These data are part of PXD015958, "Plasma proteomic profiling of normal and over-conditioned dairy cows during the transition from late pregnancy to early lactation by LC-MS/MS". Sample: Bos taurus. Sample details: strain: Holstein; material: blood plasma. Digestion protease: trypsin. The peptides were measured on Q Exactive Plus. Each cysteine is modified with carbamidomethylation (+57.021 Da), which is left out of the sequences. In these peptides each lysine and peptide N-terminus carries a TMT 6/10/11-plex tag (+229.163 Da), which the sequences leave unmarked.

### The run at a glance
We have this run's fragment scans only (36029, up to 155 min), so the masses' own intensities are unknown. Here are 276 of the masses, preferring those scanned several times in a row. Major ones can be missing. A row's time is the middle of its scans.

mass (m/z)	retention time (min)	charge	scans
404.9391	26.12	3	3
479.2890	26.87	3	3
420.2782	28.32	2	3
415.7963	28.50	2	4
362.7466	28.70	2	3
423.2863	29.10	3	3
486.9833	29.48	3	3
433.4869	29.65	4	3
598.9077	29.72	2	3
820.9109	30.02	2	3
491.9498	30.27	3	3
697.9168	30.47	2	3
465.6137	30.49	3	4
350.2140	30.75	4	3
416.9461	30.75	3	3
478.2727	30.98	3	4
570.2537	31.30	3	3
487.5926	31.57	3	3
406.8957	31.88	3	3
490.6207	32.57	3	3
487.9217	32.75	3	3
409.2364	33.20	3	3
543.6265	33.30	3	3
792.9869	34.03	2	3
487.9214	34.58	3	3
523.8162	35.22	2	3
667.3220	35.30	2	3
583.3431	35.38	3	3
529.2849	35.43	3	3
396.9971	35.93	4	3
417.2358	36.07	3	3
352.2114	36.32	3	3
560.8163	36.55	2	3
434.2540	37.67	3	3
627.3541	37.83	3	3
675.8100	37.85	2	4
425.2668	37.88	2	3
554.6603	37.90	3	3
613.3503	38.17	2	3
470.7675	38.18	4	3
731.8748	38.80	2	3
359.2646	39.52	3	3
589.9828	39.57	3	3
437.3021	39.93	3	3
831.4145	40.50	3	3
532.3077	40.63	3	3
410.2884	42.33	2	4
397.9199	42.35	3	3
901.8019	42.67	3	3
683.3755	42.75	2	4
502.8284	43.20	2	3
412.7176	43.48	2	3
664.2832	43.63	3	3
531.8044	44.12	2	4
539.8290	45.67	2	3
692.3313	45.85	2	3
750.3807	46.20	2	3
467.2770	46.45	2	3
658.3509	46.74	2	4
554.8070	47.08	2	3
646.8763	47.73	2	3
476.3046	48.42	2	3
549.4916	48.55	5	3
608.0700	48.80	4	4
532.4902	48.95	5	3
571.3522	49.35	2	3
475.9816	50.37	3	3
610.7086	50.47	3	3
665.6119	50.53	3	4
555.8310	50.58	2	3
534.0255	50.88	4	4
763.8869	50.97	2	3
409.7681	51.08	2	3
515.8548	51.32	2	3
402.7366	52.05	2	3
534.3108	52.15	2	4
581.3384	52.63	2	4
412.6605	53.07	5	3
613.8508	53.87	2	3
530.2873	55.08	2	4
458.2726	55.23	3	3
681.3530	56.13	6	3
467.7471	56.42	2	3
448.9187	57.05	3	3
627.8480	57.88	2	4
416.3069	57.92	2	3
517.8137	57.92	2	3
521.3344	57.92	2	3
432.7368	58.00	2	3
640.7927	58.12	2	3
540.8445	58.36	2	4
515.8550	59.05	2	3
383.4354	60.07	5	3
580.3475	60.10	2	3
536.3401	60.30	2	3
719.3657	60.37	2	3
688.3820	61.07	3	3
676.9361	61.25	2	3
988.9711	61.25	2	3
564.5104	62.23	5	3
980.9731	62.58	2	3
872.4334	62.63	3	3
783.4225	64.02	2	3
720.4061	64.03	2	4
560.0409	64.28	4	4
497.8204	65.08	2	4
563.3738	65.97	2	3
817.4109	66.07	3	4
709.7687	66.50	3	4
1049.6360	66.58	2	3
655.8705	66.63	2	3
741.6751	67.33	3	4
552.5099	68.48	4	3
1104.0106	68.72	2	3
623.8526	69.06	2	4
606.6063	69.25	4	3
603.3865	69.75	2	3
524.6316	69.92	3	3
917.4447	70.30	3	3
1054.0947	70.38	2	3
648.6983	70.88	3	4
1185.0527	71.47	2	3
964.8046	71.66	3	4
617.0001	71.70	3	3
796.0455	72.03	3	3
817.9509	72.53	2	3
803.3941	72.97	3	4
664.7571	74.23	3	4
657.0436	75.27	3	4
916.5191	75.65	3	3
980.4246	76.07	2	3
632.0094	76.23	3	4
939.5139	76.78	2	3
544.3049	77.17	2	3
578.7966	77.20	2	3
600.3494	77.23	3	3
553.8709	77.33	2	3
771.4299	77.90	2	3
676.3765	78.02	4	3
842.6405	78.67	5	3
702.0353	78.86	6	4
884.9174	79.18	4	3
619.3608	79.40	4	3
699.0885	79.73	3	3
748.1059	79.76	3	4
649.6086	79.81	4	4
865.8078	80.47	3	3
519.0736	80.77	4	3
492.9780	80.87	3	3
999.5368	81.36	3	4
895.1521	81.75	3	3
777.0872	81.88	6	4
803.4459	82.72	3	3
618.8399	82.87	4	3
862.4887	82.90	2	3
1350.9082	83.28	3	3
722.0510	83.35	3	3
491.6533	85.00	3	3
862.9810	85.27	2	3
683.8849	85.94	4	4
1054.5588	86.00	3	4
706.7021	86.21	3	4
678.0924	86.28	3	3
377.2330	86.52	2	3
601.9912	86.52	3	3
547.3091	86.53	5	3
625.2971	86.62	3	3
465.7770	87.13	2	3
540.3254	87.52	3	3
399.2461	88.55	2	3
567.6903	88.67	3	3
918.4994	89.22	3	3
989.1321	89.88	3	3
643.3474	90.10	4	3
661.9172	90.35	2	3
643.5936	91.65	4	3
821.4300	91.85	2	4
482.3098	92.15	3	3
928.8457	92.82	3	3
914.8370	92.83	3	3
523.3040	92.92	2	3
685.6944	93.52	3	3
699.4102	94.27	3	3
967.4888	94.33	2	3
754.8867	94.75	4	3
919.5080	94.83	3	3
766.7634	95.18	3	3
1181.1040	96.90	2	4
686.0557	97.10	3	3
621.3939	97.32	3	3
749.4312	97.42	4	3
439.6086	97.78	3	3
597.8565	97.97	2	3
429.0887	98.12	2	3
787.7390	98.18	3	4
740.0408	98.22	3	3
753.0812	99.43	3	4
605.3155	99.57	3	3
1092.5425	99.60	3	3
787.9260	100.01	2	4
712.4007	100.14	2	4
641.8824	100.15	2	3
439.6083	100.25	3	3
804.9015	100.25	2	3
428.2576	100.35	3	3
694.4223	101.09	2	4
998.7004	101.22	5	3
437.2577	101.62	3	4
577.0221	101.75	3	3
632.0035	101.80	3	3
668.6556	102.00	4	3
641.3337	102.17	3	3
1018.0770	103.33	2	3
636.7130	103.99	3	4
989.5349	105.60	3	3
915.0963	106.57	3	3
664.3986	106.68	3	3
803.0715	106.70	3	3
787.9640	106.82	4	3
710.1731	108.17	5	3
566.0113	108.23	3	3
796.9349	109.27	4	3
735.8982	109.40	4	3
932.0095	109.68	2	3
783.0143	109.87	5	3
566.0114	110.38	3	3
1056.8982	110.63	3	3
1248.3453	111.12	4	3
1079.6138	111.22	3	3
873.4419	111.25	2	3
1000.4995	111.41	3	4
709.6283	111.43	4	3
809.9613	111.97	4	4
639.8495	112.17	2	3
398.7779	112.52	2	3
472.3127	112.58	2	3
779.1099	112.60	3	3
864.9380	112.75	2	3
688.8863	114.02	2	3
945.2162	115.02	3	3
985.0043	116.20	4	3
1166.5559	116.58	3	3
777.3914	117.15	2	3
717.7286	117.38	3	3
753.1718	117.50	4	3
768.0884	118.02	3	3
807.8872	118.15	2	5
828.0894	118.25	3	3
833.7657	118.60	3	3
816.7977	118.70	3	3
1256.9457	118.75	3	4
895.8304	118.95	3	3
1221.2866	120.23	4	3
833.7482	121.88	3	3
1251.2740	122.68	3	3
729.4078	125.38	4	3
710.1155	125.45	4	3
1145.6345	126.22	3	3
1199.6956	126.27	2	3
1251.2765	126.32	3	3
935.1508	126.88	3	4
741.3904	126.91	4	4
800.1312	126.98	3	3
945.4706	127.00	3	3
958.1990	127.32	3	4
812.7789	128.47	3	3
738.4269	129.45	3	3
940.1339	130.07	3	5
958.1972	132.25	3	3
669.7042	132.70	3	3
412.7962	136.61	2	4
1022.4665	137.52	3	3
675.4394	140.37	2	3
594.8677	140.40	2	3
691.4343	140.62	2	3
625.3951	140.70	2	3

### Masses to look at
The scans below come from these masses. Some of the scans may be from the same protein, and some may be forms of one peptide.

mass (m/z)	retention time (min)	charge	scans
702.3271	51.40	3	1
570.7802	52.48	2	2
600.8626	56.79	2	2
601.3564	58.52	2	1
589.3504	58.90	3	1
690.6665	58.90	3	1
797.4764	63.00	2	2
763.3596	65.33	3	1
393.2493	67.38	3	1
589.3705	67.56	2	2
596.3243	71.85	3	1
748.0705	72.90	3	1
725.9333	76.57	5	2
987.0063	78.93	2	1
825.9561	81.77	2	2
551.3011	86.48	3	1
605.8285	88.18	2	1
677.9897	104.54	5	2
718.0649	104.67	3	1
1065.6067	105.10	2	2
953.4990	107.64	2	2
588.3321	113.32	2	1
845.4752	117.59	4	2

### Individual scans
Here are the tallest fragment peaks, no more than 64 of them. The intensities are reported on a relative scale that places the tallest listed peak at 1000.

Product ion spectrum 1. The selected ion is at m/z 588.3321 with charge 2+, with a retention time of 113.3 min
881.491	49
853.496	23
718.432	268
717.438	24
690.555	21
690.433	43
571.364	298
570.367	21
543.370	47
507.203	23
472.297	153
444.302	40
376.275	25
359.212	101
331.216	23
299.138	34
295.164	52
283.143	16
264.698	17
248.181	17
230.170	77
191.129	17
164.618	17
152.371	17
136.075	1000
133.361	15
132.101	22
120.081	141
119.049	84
Peptide candidates:
1. ELVFYYL 99%
What each peak is: {"imm F": 120.081, "y1": 132.101, "imm Y": 136.075, "whole tag": 230.170, "y2": 295.164, "a1": 331.216, "b1": 359.212, "a2": 444.302, "b2": 472.297, "a3": 543.370, "b3": 571.364, "a4": 690.433, "b4": 718.432, "a5": 853.496, "b5": 881.491}

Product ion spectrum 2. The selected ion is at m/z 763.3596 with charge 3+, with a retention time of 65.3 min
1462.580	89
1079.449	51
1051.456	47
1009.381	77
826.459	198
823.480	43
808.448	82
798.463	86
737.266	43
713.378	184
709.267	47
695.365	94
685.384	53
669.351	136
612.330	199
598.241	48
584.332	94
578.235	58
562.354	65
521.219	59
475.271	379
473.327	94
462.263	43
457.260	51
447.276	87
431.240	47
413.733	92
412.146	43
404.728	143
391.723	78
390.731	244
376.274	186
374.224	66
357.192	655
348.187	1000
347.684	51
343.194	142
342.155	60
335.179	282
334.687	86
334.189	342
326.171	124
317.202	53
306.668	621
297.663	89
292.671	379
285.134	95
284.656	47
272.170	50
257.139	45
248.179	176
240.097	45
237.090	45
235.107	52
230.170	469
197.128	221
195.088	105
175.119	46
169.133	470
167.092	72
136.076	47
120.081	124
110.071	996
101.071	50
Peptide candidates:
1. SGTHTLPVEQGDMQGHFSM 99%
What each peak is: {"imm Q": 101.071, "imm H": 110.071, "imm F": 120.081, "int. GH-CO": 167.092, "int. PV-CO": 169.133, "int. GH": 195.088, "int. PV": 197.128, "whole tag": 230.170, "int. FS": 235.107, "y2": 237.090, "int. HF-CO": 257.139, "int. HF": 285.134, "b4-H2O²⁺": 297.663, "b4²⁺": 306.668, "b1": 317.202, "int. PVE": 326.171, "int. GHF": 342.155, "b5-H2O²⁺": 348.187, "b5²⁺": 357.192, "b2": 374.224, "b6-H2O²⁺": 404.728, "b6²⁺": 413.733, "a3": 447.276, "b3-H2O": 457.260, "b7²⁺": 462.263, "b3": 475.271, "y4": 521.219, "y5": 578.235, "a4": 584.332, "b4": 612.330, "a5": 685.384, "b5-H2O": 695.365, "b5": 713.378, "a6": 798.463, "b6-H2O": 808.448, "b6": 826.459, "y9": 1009.381}

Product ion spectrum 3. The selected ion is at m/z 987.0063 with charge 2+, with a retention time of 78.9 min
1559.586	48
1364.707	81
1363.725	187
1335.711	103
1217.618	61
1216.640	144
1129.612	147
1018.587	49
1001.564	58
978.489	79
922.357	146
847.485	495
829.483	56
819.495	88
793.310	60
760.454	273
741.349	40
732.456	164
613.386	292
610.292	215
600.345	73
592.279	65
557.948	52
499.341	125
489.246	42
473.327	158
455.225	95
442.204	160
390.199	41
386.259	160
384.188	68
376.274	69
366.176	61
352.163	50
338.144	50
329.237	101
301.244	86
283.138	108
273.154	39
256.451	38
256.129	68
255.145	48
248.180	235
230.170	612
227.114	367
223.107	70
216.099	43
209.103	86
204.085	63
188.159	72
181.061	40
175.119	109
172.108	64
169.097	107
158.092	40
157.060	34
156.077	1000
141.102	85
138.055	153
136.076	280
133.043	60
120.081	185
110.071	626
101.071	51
Peptide candidates:
1. VGLNFSPGQSFPASQAH 99%
What each peak is: {"imm Q": 101.071, "imm H": 110.071, "imm F": 120.081, "int. PA-CO": 141.102, "y1": 156.077, "int. PA": 169.097, "y2-H2O": 209.103, "int. QS": 216.099, "y2": 227.114, "whole tag": 230.170, "int. PAS": 256.129, "int. PGQ": 283.138, "a1": 301.244, "b1": 329.237, "y3-NH3": 338.144, "int. PASQ": 384.188, "b2": 386.259, "y4": 442.204, "int. PASQA": 455.225, "b3": 499.341, "y6-H2O": 592.279, "y6": 610.292, "b4": 613.386, "a5": 732.456, "b5": 760.454, "a6": 819.495, "b6-H2O": 829.483, "b6": 847.485, "p-NH3²⁺": 978.489, "b8": 1001.564, "b9": 1129.612, "b10": 1216.640, "b11": 1363.725}

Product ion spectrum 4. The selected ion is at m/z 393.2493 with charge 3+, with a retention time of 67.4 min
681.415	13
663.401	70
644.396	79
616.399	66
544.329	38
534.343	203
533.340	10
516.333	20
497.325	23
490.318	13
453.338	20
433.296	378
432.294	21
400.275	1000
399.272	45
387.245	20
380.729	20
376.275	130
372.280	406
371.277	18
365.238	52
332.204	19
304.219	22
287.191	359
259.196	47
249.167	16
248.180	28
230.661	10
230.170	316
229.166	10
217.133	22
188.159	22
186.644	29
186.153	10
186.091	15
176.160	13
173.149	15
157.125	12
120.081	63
Peptide candidates:
1. GIPFTGK 99%
What each peak is: {"imm F": 120.081, "whole tag": 230.170, "a1": 259.196, "b1": 287.191, "y4-H2O²⁺": 332.204, "a2": 372.280, "y1": 376.275, "y5-H2O²⁺": 380.729, "p-H2O³⁺": 387.245, "b2": 400.275, "y2": 433.296, "b3": 497.325, "y3-H2O": 516.333, "y3": 534.343, "a4": 616.399, "b4": 644.396, "y4-H2O": 663.401, "y4": 681.415}

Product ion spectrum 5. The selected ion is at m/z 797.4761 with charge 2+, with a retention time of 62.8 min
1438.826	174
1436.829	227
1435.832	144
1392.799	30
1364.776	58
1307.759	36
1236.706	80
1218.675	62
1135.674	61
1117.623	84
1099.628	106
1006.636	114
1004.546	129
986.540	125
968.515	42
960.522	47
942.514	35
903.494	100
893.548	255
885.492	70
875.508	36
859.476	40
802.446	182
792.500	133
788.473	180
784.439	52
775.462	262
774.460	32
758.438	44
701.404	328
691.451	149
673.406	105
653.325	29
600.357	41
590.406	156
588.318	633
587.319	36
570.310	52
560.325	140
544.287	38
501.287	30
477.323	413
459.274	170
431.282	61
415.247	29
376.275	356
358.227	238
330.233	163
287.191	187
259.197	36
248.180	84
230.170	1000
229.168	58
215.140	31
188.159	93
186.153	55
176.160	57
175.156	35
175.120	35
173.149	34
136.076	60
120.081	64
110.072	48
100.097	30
Peptide candidates:
1. GATEITTTITK 99%
What each peak is: {"int. IT": 215.140, "whole tag": 230.170, "a1": 259.197, "b1": 287.191, "a2": 330.233, "b2": 358.227, "y1": 376.275, "a3": 431.282, "b3": 459.274, "y2": 477.323, "a4": 560.325, "b4-H2O": 570.310, "b4": 588.318, "y3": 590.406, "a5": 673.406, "y4": 691.451, "b5": 701.404, "b6-H2O": 784.439, "p-H2O²⁺": 788.473, "y5": 792.500, "b6": 802.446, "b7-H2O": 885.492, "y6": 893.548, "b7": 903.494, "b8-H2O": 986.540, "b8": 1004.546, "y7": 1006.636, "b9-H2O": 1099.628, "b9": 1117.623, "y8": 1135.674, "b10": 1218.675, "y10": 1307.759}

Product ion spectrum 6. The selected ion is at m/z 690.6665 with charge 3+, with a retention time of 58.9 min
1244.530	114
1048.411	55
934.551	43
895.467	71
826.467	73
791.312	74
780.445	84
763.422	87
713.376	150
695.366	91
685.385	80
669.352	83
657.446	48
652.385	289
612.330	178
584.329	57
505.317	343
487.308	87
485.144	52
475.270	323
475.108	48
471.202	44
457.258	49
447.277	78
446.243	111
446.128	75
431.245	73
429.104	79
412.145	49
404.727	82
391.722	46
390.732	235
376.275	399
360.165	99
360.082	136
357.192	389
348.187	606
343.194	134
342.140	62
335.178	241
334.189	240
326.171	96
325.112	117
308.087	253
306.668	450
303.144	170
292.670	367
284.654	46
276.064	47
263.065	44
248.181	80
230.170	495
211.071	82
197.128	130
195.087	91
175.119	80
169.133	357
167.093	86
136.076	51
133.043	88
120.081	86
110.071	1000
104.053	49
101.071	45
Relative to scan 2, the neutral mass is about 218.08 Da lighter. Shared peaks include scan 2's b3, b4, b4²⁺, b5, b5²⁺ and b6. Shifted by that mass: that scan's y4 to 303.144 (y2 here), y5 to 360.165 (y3 here), y9 to 791.312 (y7 here).
Peptide candidates:
1. SGTHTLPVEQGDMQGHF 99%
What each peak is: {"imm Q": 101.071, "imm M": 104.053, "imm H": 110.071, "imm F": 120.081, "int. GH-CO": 167.093, "int. PV-CO": 169.133, "int. GH": 195.087, "int. PV": 197.128, "whole tag": 230.170, "y2": 303.144, "b4²⁺": 306.668, "int. PVE": 326.171, "b5-H2O²⁺": 348.187, "b5²⁺": 357.192, "y3": 360.165, "b6-H2O²⁺": 404.727, "a3": 447.277, "b3-H2O": 457.258, "y4-NH3": 471.202, "b3": 475.270, "a4": 584.329, "b4": 612.330, "a5": 685.385, "b5-H2O": 695.366, "b5": 713.376, "y7": 791.312, "b6": 826.467, "y9": 1048.411, "y11": 1244.530}

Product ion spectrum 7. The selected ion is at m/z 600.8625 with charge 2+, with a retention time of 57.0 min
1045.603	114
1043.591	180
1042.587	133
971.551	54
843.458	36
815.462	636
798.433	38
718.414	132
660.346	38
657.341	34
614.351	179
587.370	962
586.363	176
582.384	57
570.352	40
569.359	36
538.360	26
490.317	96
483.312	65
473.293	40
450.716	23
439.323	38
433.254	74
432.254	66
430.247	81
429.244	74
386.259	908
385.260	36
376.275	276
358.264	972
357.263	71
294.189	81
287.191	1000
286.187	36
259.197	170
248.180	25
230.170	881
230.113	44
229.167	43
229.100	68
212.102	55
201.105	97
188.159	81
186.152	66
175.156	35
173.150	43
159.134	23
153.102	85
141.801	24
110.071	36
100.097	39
Peptide candidates:
1. GVPMPNK 99%
What each peak is: {"int. PM-CO": 201.105, "int. PN": 212.102, "int. PM": 229.100, "whole tag": 230.170, "a1": 259.197, "b1": 287.191, "a2": 358.264, "y1": 376.275, "b2": 386.259, "y2-NH3": 473.293, "b3": 483.312, "y2": 490.317, "y3-H2O": 569.359, "y3": 587.370, "b4": 614.351, "y4": 718.414, "y5-NH3": 798.433, "y5": 815.462}

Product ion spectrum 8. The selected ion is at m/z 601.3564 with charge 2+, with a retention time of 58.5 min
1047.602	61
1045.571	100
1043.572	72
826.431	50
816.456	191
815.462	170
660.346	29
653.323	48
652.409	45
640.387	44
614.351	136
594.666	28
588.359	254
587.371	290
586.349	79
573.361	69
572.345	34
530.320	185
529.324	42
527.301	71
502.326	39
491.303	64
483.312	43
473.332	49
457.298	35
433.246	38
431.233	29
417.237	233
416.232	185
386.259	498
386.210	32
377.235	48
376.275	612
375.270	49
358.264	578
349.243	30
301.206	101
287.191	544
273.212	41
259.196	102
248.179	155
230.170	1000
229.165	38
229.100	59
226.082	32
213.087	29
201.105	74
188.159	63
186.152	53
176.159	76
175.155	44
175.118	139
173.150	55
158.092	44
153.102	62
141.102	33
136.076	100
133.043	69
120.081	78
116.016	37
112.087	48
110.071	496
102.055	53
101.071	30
Relative to scan 7, this peptide measures about 0.99 Da heavier. Shared peaks include scan 7's b1, b2, b3, b4 and y1. Moved by the same mass: scan 7's y2 to 491.303, y3 to 588.359.
Peptide candidates:
1. GVPMPN[Deamidated]K 99%
What each peak is: {"whole tag": 230.170, "a1": 259.196, "b1": 287.191, "a2": 358.264, "y1": 376.275, "b2": 386.259, "b3": 483.312, "y2": 491.303, "y3": 588.359, "b4": 614.351, "b6": 826.431}

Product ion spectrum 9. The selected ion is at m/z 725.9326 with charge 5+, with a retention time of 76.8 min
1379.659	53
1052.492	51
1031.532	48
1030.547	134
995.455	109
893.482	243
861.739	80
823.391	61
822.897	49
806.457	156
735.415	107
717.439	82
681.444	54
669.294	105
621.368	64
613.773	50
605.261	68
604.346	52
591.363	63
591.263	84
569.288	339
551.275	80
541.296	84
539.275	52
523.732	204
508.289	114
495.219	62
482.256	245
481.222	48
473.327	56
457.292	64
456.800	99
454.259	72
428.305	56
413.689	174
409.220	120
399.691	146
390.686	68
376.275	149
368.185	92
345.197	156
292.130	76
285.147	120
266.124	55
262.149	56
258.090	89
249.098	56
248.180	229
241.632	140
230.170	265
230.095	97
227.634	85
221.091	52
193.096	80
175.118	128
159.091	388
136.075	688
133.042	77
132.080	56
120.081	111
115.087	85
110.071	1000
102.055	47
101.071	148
Peptide candidates:
1. DHSPCYGYQWLSEEHQDAYHSANLVFSR 99%
What each peak is: {"imm Q": 101.071, "imm E": 102.055, "imm H": 110.071, "imm F": 120.081, "imm C(cam)": 133.042, "imm Y": 136.075, "imm W": 159.091, "y1": 175.118, "int. YG-CO": 193.096, "int. YG": 221.091, "int. PC-CO": 230.095, "whole tag": 230.170, "b2²⁺": 241.632, "int. PC": 258.090, "y2": 262.149, "int. HQ": 266.124, "b3²⁺": 285.147, "int. YQ": 292.130, "b1": 345.197, "y3": 409.220, "b5²⁺": 413.689, "a2": 454.259, "b2": 482.256, "b6²⁺": 495.219, "y4": 508.289, "b7²⁺": 523.732, "a3": 541.296, "b3-H2O": 551.275, "b3": 569.288, "y5-NH3": 604.346, "b8²⁺": 605.261, "y5": 621.368, "b9²⁺": 669.294, "y6": 735.415, "y7": 806.457, "y14²⁺": 822.897, "y14²⁺ 13C": 823.391, "y8": 893.482, "y17²⁺": 995.455, "y9": 1030.547, "y12": 1379.659}

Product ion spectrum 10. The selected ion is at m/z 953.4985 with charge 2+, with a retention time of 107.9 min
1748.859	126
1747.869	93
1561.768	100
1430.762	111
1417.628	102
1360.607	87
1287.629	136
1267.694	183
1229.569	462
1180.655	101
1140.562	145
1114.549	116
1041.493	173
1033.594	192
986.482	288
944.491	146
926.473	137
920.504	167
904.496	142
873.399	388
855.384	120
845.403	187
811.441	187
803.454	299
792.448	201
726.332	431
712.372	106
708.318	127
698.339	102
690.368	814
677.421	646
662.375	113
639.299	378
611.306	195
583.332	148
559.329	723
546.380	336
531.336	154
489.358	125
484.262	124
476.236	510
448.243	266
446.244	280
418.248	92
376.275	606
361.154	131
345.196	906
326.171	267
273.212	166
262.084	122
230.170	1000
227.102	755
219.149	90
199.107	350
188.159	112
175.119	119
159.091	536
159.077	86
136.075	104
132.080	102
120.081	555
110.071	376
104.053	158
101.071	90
Peptide candidates:
1. DMYSFLQDMGLK 99%
What each peak is: {"imm Q": 101.071, "imm M": 104.053, "imm F": 120.081, "imm Y": 136.075, "whole tag": 230.170, "b1": 345.196, "y1": 376.275, "a2": 448.243, "b2": 476.236, "y2": 489.358, "y3": 546.380, "a3": 611.306, "b3": 639.299, "y4": 677.421, "a4": 698.339, "b4-H2O": 708.318, "b4": 726.332, "y5": 792.448, "a5": 845.403, "b5-H2O": 855.384, "b5": 873.399, "y6": 920.504, "p-H2O²⁺": 944.491, "b6": 986.482, "y7": 1033.594, "b7": 1114.549, "y8": 1180.655, "b8": 1229.569, "y9": 1267.694, "b9": 1360.607, "b10": 1417.628, "y10": 1430.762}

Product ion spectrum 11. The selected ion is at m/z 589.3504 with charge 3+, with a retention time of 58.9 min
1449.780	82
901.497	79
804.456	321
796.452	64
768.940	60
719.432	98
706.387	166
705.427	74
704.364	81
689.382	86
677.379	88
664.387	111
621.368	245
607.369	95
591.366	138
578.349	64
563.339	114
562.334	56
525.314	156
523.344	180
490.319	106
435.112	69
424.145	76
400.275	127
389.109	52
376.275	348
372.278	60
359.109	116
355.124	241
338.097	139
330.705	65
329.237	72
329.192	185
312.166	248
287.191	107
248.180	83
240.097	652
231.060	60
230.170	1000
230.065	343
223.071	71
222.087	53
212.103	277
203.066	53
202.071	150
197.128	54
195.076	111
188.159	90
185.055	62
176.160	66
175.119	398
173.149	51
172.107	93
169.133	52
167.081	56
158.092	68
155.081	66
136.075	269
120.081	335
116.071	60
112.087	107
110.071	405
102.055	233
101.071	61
Peptide candidates:
1. GLYTYGKPVPGR 99%
What each peak is: {"imm R-NH3": 112.087, "imm Y": 136.075, "y1-NH3": 158.092, "y1": 175.119, "whole tag": 230.170, "b1": 287.191, "y3-NH3": 312.166, "y3": 329.192, "a2": 372.278, "b2": 400.275, "y5": 525.314, "b3": 563.339, "int. YGK": 578.349, "b7²⁺": 621.368, "b4": 664.387, "b9²⁺": 719.432}

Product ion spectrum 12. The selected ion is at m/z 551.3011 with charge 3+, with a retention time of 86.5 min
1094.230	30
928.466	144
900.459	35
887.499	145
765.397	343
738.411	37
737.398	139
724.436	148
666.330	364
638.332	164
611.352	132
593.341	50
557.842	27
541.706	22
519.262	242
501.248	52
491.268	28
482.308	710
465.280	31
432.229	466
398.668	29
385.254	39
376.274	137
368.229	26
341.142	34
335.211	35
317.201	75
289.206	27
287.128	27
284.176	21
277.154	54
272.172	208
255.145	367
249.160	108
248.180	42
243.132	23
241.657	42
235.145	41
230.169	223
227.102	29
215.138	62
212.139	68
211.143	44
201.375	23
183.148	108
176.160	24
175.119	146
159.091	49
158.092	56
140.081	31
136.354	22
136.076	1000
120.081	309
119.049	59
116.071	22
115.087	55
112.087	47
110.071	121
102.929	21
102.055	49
Peptide candidates:
1. SN[Deamidated]SFVYLEPLPR 99%
What each peak is: {"imm E": 102.055, "imm R-NH3": 112.087, "imm F": 120.081, "imm Y": 136.076, "y1-NH3": 158.092, "y1": 175.119, "int. PL-CO": 183.148, "int. PL": 211.143, "int. LE-CO": 215.138, "int. EP": 227.102, "whole tag": 230.169, "y4²⁺": 241.657, "int. LE": 243.132, "int. YL-CO": 249.160, "y2-NH3": 255.145, "y2": 272.172, "int. YL": 277.154, "a1": 289.206, "b1": 317.201, "y3-NH3": 368.229, "y3": 385.254, "b2": 432.229, "y4-NH3": 465.280, "y4": 482.308, "a3": 491.268, "b3-H2O": 501.248, "b3": 519.262, "y5-H2O": 593.341, "y5": 611.352, "a4": 638.332, "b4": 666.330, "y6": 724.436, "a5": 737.398, "b5": 765.397, "y7": 887.499, "b6": 928.466}

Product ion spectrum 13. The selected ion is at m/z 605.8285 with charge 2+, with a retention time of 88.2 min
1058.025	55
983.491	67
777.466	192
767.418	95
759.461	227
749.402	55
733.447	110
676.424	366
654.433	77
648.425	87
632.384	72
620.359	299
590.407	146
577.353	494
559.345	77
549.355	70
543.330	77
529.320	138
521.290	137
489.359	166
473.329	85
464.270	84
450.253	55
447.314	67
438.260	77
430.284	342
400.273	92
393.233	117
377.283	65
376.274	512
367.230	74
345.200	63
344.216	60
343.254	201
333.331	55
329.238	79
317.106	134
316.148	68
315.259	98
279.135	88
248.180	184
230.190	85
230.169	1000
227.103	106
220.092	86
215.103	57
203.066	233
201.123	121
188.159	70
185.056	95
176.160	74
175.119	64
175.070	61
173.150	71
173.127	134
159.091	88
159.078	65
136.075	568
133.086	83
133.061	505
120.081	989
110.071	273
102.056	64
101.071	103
Peptide candidates:
1. LSFVTVDSN 99%
What each peak is: {"imm F": 120.081, "y1": 133.061, "y2-NH3": 203.066, "y2": 220.092, "whole tag": 230.169, "a1": 315.259, "int. TVD": 316.148, "y3-H2O": 317.106, "b1": 343.254, "b2": 430.284, "a3": 549.355, "b3-H2O": 559.345, "b3": 577.353, "a4": 648.425, "b4": 676.424, "b5-H2O": 759.461, "b5": 777.466}

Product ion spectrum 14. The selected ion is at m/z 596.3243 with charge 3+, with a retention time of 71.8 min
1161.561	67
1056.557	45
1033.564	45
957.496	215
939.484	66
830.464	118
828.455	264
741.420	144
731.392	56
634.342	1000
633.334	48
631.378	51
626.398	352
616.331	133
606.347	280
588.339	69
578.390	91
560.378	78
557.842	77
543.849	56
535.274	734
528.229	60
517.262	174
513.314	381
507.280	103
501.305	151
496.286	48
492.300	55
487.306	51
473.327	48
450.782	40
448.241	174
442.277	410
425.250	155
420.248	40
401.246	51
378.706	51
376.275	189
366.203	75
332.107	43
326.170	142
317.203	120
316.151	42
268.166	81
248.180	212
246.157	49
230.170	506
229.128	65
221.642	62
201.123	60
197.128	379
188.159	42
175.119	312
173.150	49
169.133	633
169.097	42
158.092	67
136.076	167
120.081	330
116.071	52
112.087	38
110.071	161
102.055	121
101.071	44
Peptide candidates:
1. SMSVPVESDIAPVAR 99%
What each peak is: {"imm E": 102.055, "imm R-NH3": 112.087, "y1-NH3": 158.092, "int. AP": 169.097, "int. VP-CO": 169.133, "y1": 175.119, "int. VP": 197.128, "y4²⁺": 221.642, "y2-NH3": 229.128, "whole tag": 230.170, "y2": 246.157, "int. APV": 268.166, "int. VES": 316.151, "b1": 317.203, "int. PVE": 326.170, "int. ESD": 332.107, "a2": 420.248, "y4-NH3": 425.250, "y4": 442.277, "b2": 448.241, "y5-NH3": 496.286, "a3": 507.280, "y5": 513.314, "b3-H2O": 517.262, "int. PVESD": 528.229, "b3": 535.274, "a4": 606.347, "b4-H2O": 616.331, "y6": 626.398, "b4": 634.342, "b5": 731.392, "y7": 741.420, "y8": 828.455, "b6": 830.464, "y9-H2O": 939.484, "y9": 957.496, "y10": 1056.557, "b9": 1161.561}

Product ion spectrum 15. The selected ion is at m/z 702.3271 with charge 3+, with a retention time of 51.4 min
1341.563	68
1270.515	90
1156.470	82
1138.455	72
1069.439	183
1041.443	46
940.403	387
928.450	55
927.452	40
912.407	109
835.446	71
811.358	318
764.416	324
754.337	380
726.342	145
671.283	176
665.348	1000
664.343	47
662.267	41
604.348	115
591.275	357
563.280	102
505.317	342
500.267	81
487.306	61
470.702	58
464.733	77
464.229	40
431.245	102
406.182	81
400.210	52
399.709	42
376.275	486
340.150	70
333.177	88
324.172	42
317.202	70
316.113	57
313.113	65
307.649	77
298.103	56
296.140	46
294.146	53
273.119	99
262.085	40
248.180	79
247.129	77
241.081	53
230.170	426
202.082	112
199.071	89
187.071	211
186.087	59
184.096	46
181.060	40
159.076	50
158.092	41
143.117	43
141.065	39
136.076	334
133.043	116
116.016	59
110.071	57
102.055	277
Peptide candidates:
1. SNCYGEESNAVCEK 99%
What each peak is: {"imm E": 102.055, "imm C(cam)": 133.043, "imm Y": 136.076, "int. NA-CO": 158.092, "int. GE-CO": 159.076, "int. NA": 186.087, "int. GE": 187.071, "int. SN": 202.082, "whole tag": 230.170, "int. SNA": 273.119, "int. GEE-H2O": 298.103, "int. GEE": 316.113, "b1": 317.202, "y3-H2O²⁺": 324.172, "y3²⁺": 333.177, "y1": 376.275, "b2": 431.245, "y2-H2O": 487.306, "y2": 505.317, "a3": 563.280, "b3": 591.275, "y3": 665.348, "a4": 726.342, "b4": 754.337, "y4": 764.416, "b5": 811.358, "y5": 835.446, "a6": 912.407, "b6": 940.403, "a7": 1041.443, "b7": 1069.439, "b8-H2O": 1138.455, "b8": 1156.470, "b9": 1270.515, "b10": 1341.563}

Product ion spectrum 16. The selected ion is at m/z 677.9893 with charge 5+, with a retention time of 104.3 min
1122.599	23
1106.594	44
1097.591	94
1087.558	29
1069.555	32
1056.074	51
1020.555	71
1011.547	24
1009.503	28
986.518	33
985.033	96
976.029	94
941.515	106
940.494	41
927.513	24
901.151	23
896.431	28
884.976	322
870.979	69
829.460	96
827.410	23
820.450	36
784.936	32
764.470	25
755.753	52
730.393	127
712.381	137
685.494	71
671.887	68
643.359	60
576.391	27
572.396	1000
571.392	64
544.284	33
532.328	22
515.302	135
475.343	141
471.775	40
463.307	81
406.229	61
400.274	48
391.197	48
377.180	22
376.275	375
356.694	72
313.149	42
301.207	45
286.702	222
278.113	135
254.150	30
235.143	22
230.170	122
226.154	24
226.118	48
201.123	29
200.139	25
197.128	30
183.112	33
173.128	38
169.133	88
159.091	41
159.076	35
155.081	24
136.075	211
Peptide candidates:
1. AVDQSVLLMRPEAELSAATVYNLLPVK 99%
What each peak is: {"imm Y": 136.075, "int. SA": 159.076, "int. PV-CO": 169.133, "int. LS-CO": 173.128, "int. LS-H2O": 183.112, "int. PV": 197.128, "int. LS": 201.123, "whole tag": 230.170, "int. YN": 278.113, "y3²⁺": 286.702, "b1": 301.207, "y1": 376.275, "int. VYN": 377.180, "int. YNL": 391.197, "b2": 400.274, "y2": 475.343, "b3": 515.302, "y3": 572.396, "b4": 643.359, "b10²⁺": 671.887, "b5-H2O": 712.381, "b5": 730.393, "b12²⁺": 784.936, "b13²⁺": 820.450, "b6": 829.460, "b14²⁺": 884.976, "b15²⁺": 941.515, "b16-H2O²⁺": 976.029, "b16²⁺": 985.033, "b17-H2O²⁺": 1011.547, "b17²⁺": 1020.555, "b18²⁺": 1056.074, "b19-H2O²⁺": 1097.591, "b19²⁺": 1106.594}

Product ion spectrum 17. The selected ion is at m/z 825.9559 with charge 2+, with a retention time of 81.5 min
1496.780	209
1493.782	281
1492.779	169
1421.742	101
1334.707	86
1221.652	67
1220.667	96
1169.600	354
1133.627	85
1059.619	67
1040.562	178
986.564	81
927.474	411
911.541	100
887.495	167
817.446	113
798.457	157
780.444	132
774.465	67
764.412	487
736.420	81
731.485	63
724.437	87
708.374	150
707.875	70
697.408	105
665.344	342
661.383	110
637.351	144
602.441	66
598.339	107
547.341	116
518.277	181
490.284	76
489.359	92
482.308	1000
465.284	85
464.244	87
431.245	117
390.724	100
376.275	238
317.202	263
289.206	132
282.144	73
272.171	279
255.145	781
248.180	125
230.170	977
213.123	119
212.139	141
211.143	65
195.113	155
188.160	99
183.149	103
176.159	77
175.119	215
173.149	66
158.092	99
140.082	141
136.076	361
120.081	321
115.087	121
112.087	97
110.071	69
Against scan 12, this peptide measures about 0.98 Da lighter. Recurring here: that scan's b1, y1, y2, y4, y6 and y7. Moved by the same mass: scan 12's b2 to 431.245, b3 to 518.277, b4 to 665.344, b5 to 764.412, b6 to 927.474.
Peptide candidates:
1. SNSFVYLEPLPR 99%
What each peak is: {"imm R-NH3": 112.087, "imm F": 120.081, "imm Y": 136.076, "y1-NH3": 158.092, "y1": 175.119, "int. PL-CO": 183.149, "int. PL": 211.143, "whole tag": 230.170, "y2-NH3": 255.145, "y2": 272.171, "a1": 289.206, "b1": 317.202, "b2": 431.245, "y4-NH3": 465.284, "y4": 482.308, "a3": 490.284, "b3": 518.277, "a4": 637.351, "b4": 665.344, "y6": 724.437, "a5": 736.420, "b5": 764.412, "p-NH3²⁺": 817.446, "y7": 887.495, "b6": 927.474, "y8": 986.564, "b7": 1040.562, "y9": 1133.627, "b8": 1169.600, "y10": 1220.667, "y11": 1334.707}
Another precursor seems to contribute: SPPSVTLFPPSTEELNGNK (3+), giving y1 376.275, y3 547.341, b4 598.339, y4 661.383, b5 697.408, y5 774.465, b6 798.457, b7 911.541

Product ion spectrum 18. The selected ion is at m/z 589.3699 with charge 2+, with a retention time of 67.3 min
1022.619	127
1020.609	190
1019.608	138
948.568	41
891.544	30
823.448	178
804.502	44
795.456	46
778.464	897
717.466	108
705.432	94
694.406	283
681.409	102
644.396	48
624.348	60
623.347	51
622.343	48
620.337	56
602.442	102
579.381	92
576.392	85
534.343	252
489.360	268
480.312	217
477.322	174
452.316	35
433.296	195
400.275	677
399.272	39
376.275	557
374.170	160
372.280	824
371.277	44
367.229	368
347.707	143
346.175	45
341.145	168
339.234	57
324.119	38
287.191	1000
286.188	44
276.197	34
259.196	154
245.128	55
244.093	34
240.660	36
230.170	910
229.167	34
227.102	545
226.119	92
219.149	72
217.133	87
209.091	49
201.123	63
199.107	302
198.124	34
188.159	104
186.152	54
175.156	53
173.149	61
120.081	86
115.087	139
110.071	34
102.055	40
The same neutral mass as scan 4, at another charge and at about the same time. Recurring here: that scan's b1, b2, b4, y1, y2, y3 and y4.
Peptide candidates:
1. GIPFTGK 99%
What each peak is: {"imm F": 120.081, "int. PF-CO": 217.133, "whole tag": 230.170, "int. PF": 245.128, "a1": 259.196, "b1": 287.191, "int. PFT": 346.175, "a2": 372.280, "y1": 376.275, "b2": 400.275, "y2": 433.296, "y3": 534.343, "b4": 644.396, "y4": 681.409, "y5": 778.464, "y6": 891.544}

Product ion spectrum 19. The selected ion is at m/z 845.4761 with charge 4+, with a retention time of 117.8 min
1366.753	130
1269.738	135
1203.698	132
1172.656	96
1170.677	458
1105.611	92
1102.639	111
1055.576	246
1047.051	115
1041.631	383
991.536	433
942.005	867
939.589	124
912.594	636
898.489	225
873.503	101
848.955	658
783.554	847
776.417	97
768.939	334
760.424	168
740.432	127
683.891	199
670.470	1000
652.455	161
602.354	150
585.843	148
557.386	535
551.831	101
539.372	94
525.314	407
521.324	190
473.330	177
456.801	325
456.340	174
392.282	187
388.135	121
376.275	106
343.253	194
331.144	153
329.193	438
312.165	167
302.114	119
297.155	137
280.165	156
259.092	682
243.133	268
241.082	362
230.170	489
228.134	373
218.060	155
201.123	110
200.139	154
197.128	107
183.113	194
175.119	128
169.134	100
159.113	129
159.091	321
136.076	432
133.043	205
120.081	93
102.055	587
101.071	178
Relative to scan 11, this peptide measures about 1612.85 Da heavier. The peaks in common include that scan's y1, y3 and y5.
Peptide candidates:
1. IITILEEEVQVSVCGLYTYGKPVPGR 99%
What each peak is: {"imm Q": 101.071, "imm E": 102.055, "imm C(cam)": 133.043, "imm Y": 136.076, "int. PV-CO": 169.134, "y1": 175.119, "int. PV": 197.128, "int. VQ-CO": 200.139, "int. CG": 218.060, "int. VQ": 228.134, "whole tag": 230.170, "int. EE-H2O": 241.082, "int. LE": 243.133, "int. EE": 259.092, "y3-NH3": 312.165, "y3": 329.193, "int. CGL": 331.144, "b1": 343.253, "int. EEE": 388.135, "b2": 456.340, "y5": 525.314, "b3-H2O": 539.372, "y8²⁺": 551.831, "b3": 557.386, "y9²⁺": 602.354, "b4-H2O": 652.455, "b4": 670.470, "y10²⁺": 683.891, "y11²⁺": 740.432, "y12-NH3²⁺": 760.424, "y12²⁺": 768.939, "b5": 783.554, "y13²⁺": 848.955, "y14²⁺": 898.489, "b6": 912.594, "y7": 939.589, "y15²⁺": 942.005, "y16²⁺": 991.536, "b7": 1041.631, "y17-NH3²⁺": 1047.051, "y17²⁺": 1055.576, "b8": 1170.677, "y9": 1203.698, "b9": 1269.738, "y10": 1366.753}

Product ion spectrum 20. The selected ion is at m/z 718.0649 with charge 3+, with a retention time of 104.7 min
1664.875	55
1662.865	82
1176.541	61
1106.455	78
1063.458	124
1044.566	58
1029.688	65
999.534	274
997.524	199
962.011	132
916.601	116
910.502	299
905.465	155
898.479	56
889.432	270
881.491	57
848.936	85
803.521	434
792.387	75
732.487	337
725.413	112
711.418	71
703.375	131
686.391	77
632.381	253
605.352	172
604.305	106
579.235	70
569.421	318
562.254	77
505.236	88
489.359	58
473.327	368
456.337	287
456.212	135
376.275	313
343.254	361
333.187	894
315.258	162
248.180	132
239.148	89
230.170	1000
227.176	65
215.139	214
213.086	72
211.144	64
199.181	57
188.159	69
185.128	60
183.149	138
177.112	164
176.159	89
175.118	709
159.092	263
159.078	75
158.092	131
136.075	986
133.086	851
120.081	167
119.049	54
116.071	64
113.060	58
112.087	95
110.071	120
Peptide candidates:
1. LLIYAILPDGEVVGDSAR with a sodium ion in place of a proton (+21.982 Da) (unlocalised) 90%
What each peak is: {"imm R-NH3": 112.087, "imm Y": 136.075, "y1-NH3": 158.092, "int. SA": 159.078, "y1": 175.118, "int. LP-CO": 183.149, "int. AI": 185.128, "int. LI-CO": 199.181, "int. LP": 211.144, "int. LI": 227.176, "whole tag": 230.170, "a1": 315.258, "y3": 333.187, "b1": 343.254, "b2": 456.337, "y5": 505.236, "y11²⁺": 562.254, "b3": 569.421, "y6": 604.305, "y7": 703.375, "b4": 732.487, "y15²⁺": 792.387, "b5": 803.521, "y16²⁺": 848.936, "y9": 889.432, "y17²⁺": 905.465, "b6": 916.601, "b7": 1029.688}

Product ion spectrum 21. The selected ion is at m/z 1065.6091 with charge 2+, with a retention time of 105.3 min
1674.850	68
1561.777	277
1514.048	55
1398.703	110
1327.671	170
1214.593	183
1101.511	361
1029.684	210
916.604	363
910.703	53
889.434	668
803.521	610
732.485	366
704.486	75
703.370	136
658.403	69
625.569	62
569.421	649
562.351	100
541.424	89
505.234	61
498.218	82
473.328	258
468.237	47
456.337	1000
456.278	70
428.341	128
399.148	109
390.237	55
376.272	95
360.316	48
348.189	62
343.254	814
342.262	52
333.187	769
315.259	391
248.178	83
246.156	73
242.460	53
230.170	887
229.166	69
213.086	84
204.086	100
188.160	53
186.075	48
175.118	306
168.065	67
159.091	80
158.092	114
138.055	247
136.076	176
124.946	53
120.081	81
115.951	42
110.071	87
Compared with scan 20, this peptide measures about 21.97 Da lighter. Shared peaks include scan 20's b5, b6, b7, y1, y3, y5, y7 and y9.
Peptide candidates:
1. LLIYAILPDGEVVGDSAR 99%
What each peak is: {"imm Y": 136.076, "y1-NH3": 158.092, "y1": 175.118, "int. PD": 213.086, "whole tag": 230.170, "y2": 246.156, "a1": 315.259, "y3": 333.187, "b1": 343.254, "int. IYA": 348.189, "int. LIY": 390.237, "int. PDGE": 399.148, "a2": 428.341, "b2": 456.337, "int. PDGEV": 498.218, "y5": 505.234, "a3": 541.424, "b3": 569.421, "y7": 703.370, "a4": 704.486, "b4": 732.485, "b5": 803.521, "y9": 889.434, "b6": 916.604, "b7": 1029.684, "y11": 1101.511, "y12": 1214.593, "y13": 1327.671, "y14": 1398.703, "y15": 1561.777, "y16": 1674.850}

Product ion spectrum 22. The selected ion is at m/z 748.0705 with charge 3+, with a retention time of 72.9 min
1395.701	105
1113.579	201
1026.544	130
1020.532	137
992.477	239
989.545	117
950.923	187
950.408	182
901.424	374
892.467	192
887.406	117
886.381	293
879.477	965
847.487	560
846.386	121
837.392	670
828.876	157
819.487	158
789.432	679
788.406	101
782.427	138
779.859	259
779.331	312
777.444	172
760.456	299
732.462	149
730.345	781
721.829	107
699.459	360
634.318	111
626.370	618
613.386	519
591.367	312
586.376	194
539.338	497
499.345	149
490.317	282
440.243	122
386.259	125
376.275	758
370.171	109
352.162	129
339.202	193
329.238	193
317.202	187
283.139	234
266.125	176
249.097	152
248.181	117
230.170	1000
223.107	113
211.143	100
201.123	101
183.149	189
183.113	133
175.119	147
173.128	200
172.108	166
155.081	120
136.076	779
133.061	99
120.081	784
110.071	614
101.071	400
Compared with scan 3, the neutral mass is about 269.19 Da heavier. The peaks in common include scan 3's b1, b2, b3, b4, b5 and b6. Shifted by that mass: scan 3's y6 to 879.477 (y8 here).
Peptide candidates:
1. VGLNFSPGQSFPASQAHLR 99%
What each peak is: {"imm Q": 101.071, "imm H": 110.071, "imm F": 120.081, "y1": 175.119, "whole tag": 230.170, "int. PGQ": 283.139, "b1": 329.238, "int. SPGQ": 370.171, "b2": 386.259, "y8²⁺": 440.243, "b3": 499.345, "b4": 613.386, "a5": 732.462, "b5": 760.456, "y7": 782.427, "a6": 819.487, "b6": 847.487, "y8": 879.477, "y9": 1026.544, "y10": 1113.579, "y13": 1395.701}

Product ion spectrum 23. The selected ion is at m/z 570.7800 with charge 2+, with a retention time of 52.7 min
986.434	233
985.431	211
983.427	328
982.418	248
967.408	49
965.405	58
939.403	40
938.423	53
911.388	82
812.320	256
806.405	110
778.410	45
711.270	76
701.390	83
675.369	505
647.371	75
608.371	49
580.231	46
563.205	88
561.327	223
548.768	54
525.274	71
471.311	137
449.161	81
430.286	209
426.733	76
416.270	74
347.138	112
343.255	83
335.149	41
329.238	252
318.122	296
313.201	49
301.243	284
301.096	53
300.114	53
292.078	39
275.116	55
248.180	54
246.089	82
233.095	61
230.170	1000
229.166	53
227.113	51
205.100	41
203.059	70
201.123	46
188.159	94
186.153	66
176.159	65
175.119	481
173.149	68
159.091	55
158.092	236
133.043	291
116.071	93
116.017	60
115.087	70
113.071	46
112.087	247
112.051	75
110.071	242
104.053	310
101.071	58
Peptide candidates:
1. VTMNMCR 99%
What each peak is: {"imm M": 104.053, "imm R-NH3": 112.087, "imm C(cam)": 133.043, "y1-NH3": 158.092, "y1": 175.119, "whole tag": 230.170, "a1": 301.243, "y2-NH3": 318.122, "b1": 329.238, "y2": 335.149, "int. TMN": 347.138, "b2": 430.286, "y3-NH3": 449.161, "b3": 561.327, "y4-NH3": 563.205, "y4": 580.231, "a4": 647.371, "b4": 675.369, "y5": 711.270, "a5": 778.410, "b5": 806.405, "y6": 812.320}

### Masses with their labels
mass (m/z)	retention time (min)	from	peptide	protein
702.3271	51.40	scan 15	SNCYGEESNAVCEK	A2M
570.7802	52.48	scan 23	VTMNMCR	A2M
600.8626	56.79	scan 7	GVPMPNK	A2M
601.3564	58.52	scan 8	GVPMPN[Deamidated]K	A2M
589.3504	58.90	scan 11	GLYTYGKPVPGR	A2M
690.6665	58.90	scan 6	SGTHTLPVEQGDMQGHF	A2M
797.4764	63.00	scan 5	GATEITTTITK	A2M
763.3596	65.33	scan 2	SGTHTLPVEQGDMQGHFSM	A2M
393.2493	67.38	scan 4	GIPFTGK	A2M
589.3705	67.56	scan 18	GIPFTGK	A2M
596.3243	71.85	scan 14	SMSVPVESDIAPVAR	A2M
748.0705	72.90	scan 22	VGLNFSPGQSFPASQAHLR	A2M
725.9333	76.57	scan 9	DHSPCYGYQWLSEEHQDAYHSANLVFSR	A2M
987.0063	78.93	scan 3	VGLNFSPGQSFPASQAH	A2M
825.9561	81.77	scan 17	SNSFVYLEPLPR	A2M
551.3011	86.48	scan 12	SN[Deamidated]SFVYLEPLPR	A2M
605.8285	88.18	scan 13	LSFVTVDSN	A2M
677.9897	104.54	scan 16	AVDQSVLLMRPEAELSAATVYNLLPVK	A2M
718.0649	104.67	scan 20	LLIYAILPDGEVVGDSAR with a sodium ion in place of a proton (+21.982 Da); the site is not settled	A2M
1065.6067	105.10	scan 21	LLIYAILPDGEVVGDSAR	A2M
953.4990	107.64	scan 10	DMYSFLQDMGLK	A2M
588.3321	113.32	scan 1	ELVFYYL	A2M
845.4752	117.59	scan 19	IITILEEEVQVSVCGLYTYGKPVPGR	A2M

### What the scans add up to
- Scans 1, 2, 3, 4, 5, 6, 7, 8, 9, 10, 11, 12, 13, 14, 15, 16, 17, 18, 19, 20, 21, 22 and 23: 19 peptides of Alpha-2-macroglobulin (A2M, Q7SIH1). These scans cover residues 238-270, 276-289, 339-358, 362-368, 376-382, 427-466, 492-498, 508-557, 568-586, 599-625 and 667-678 of its 1510 residues.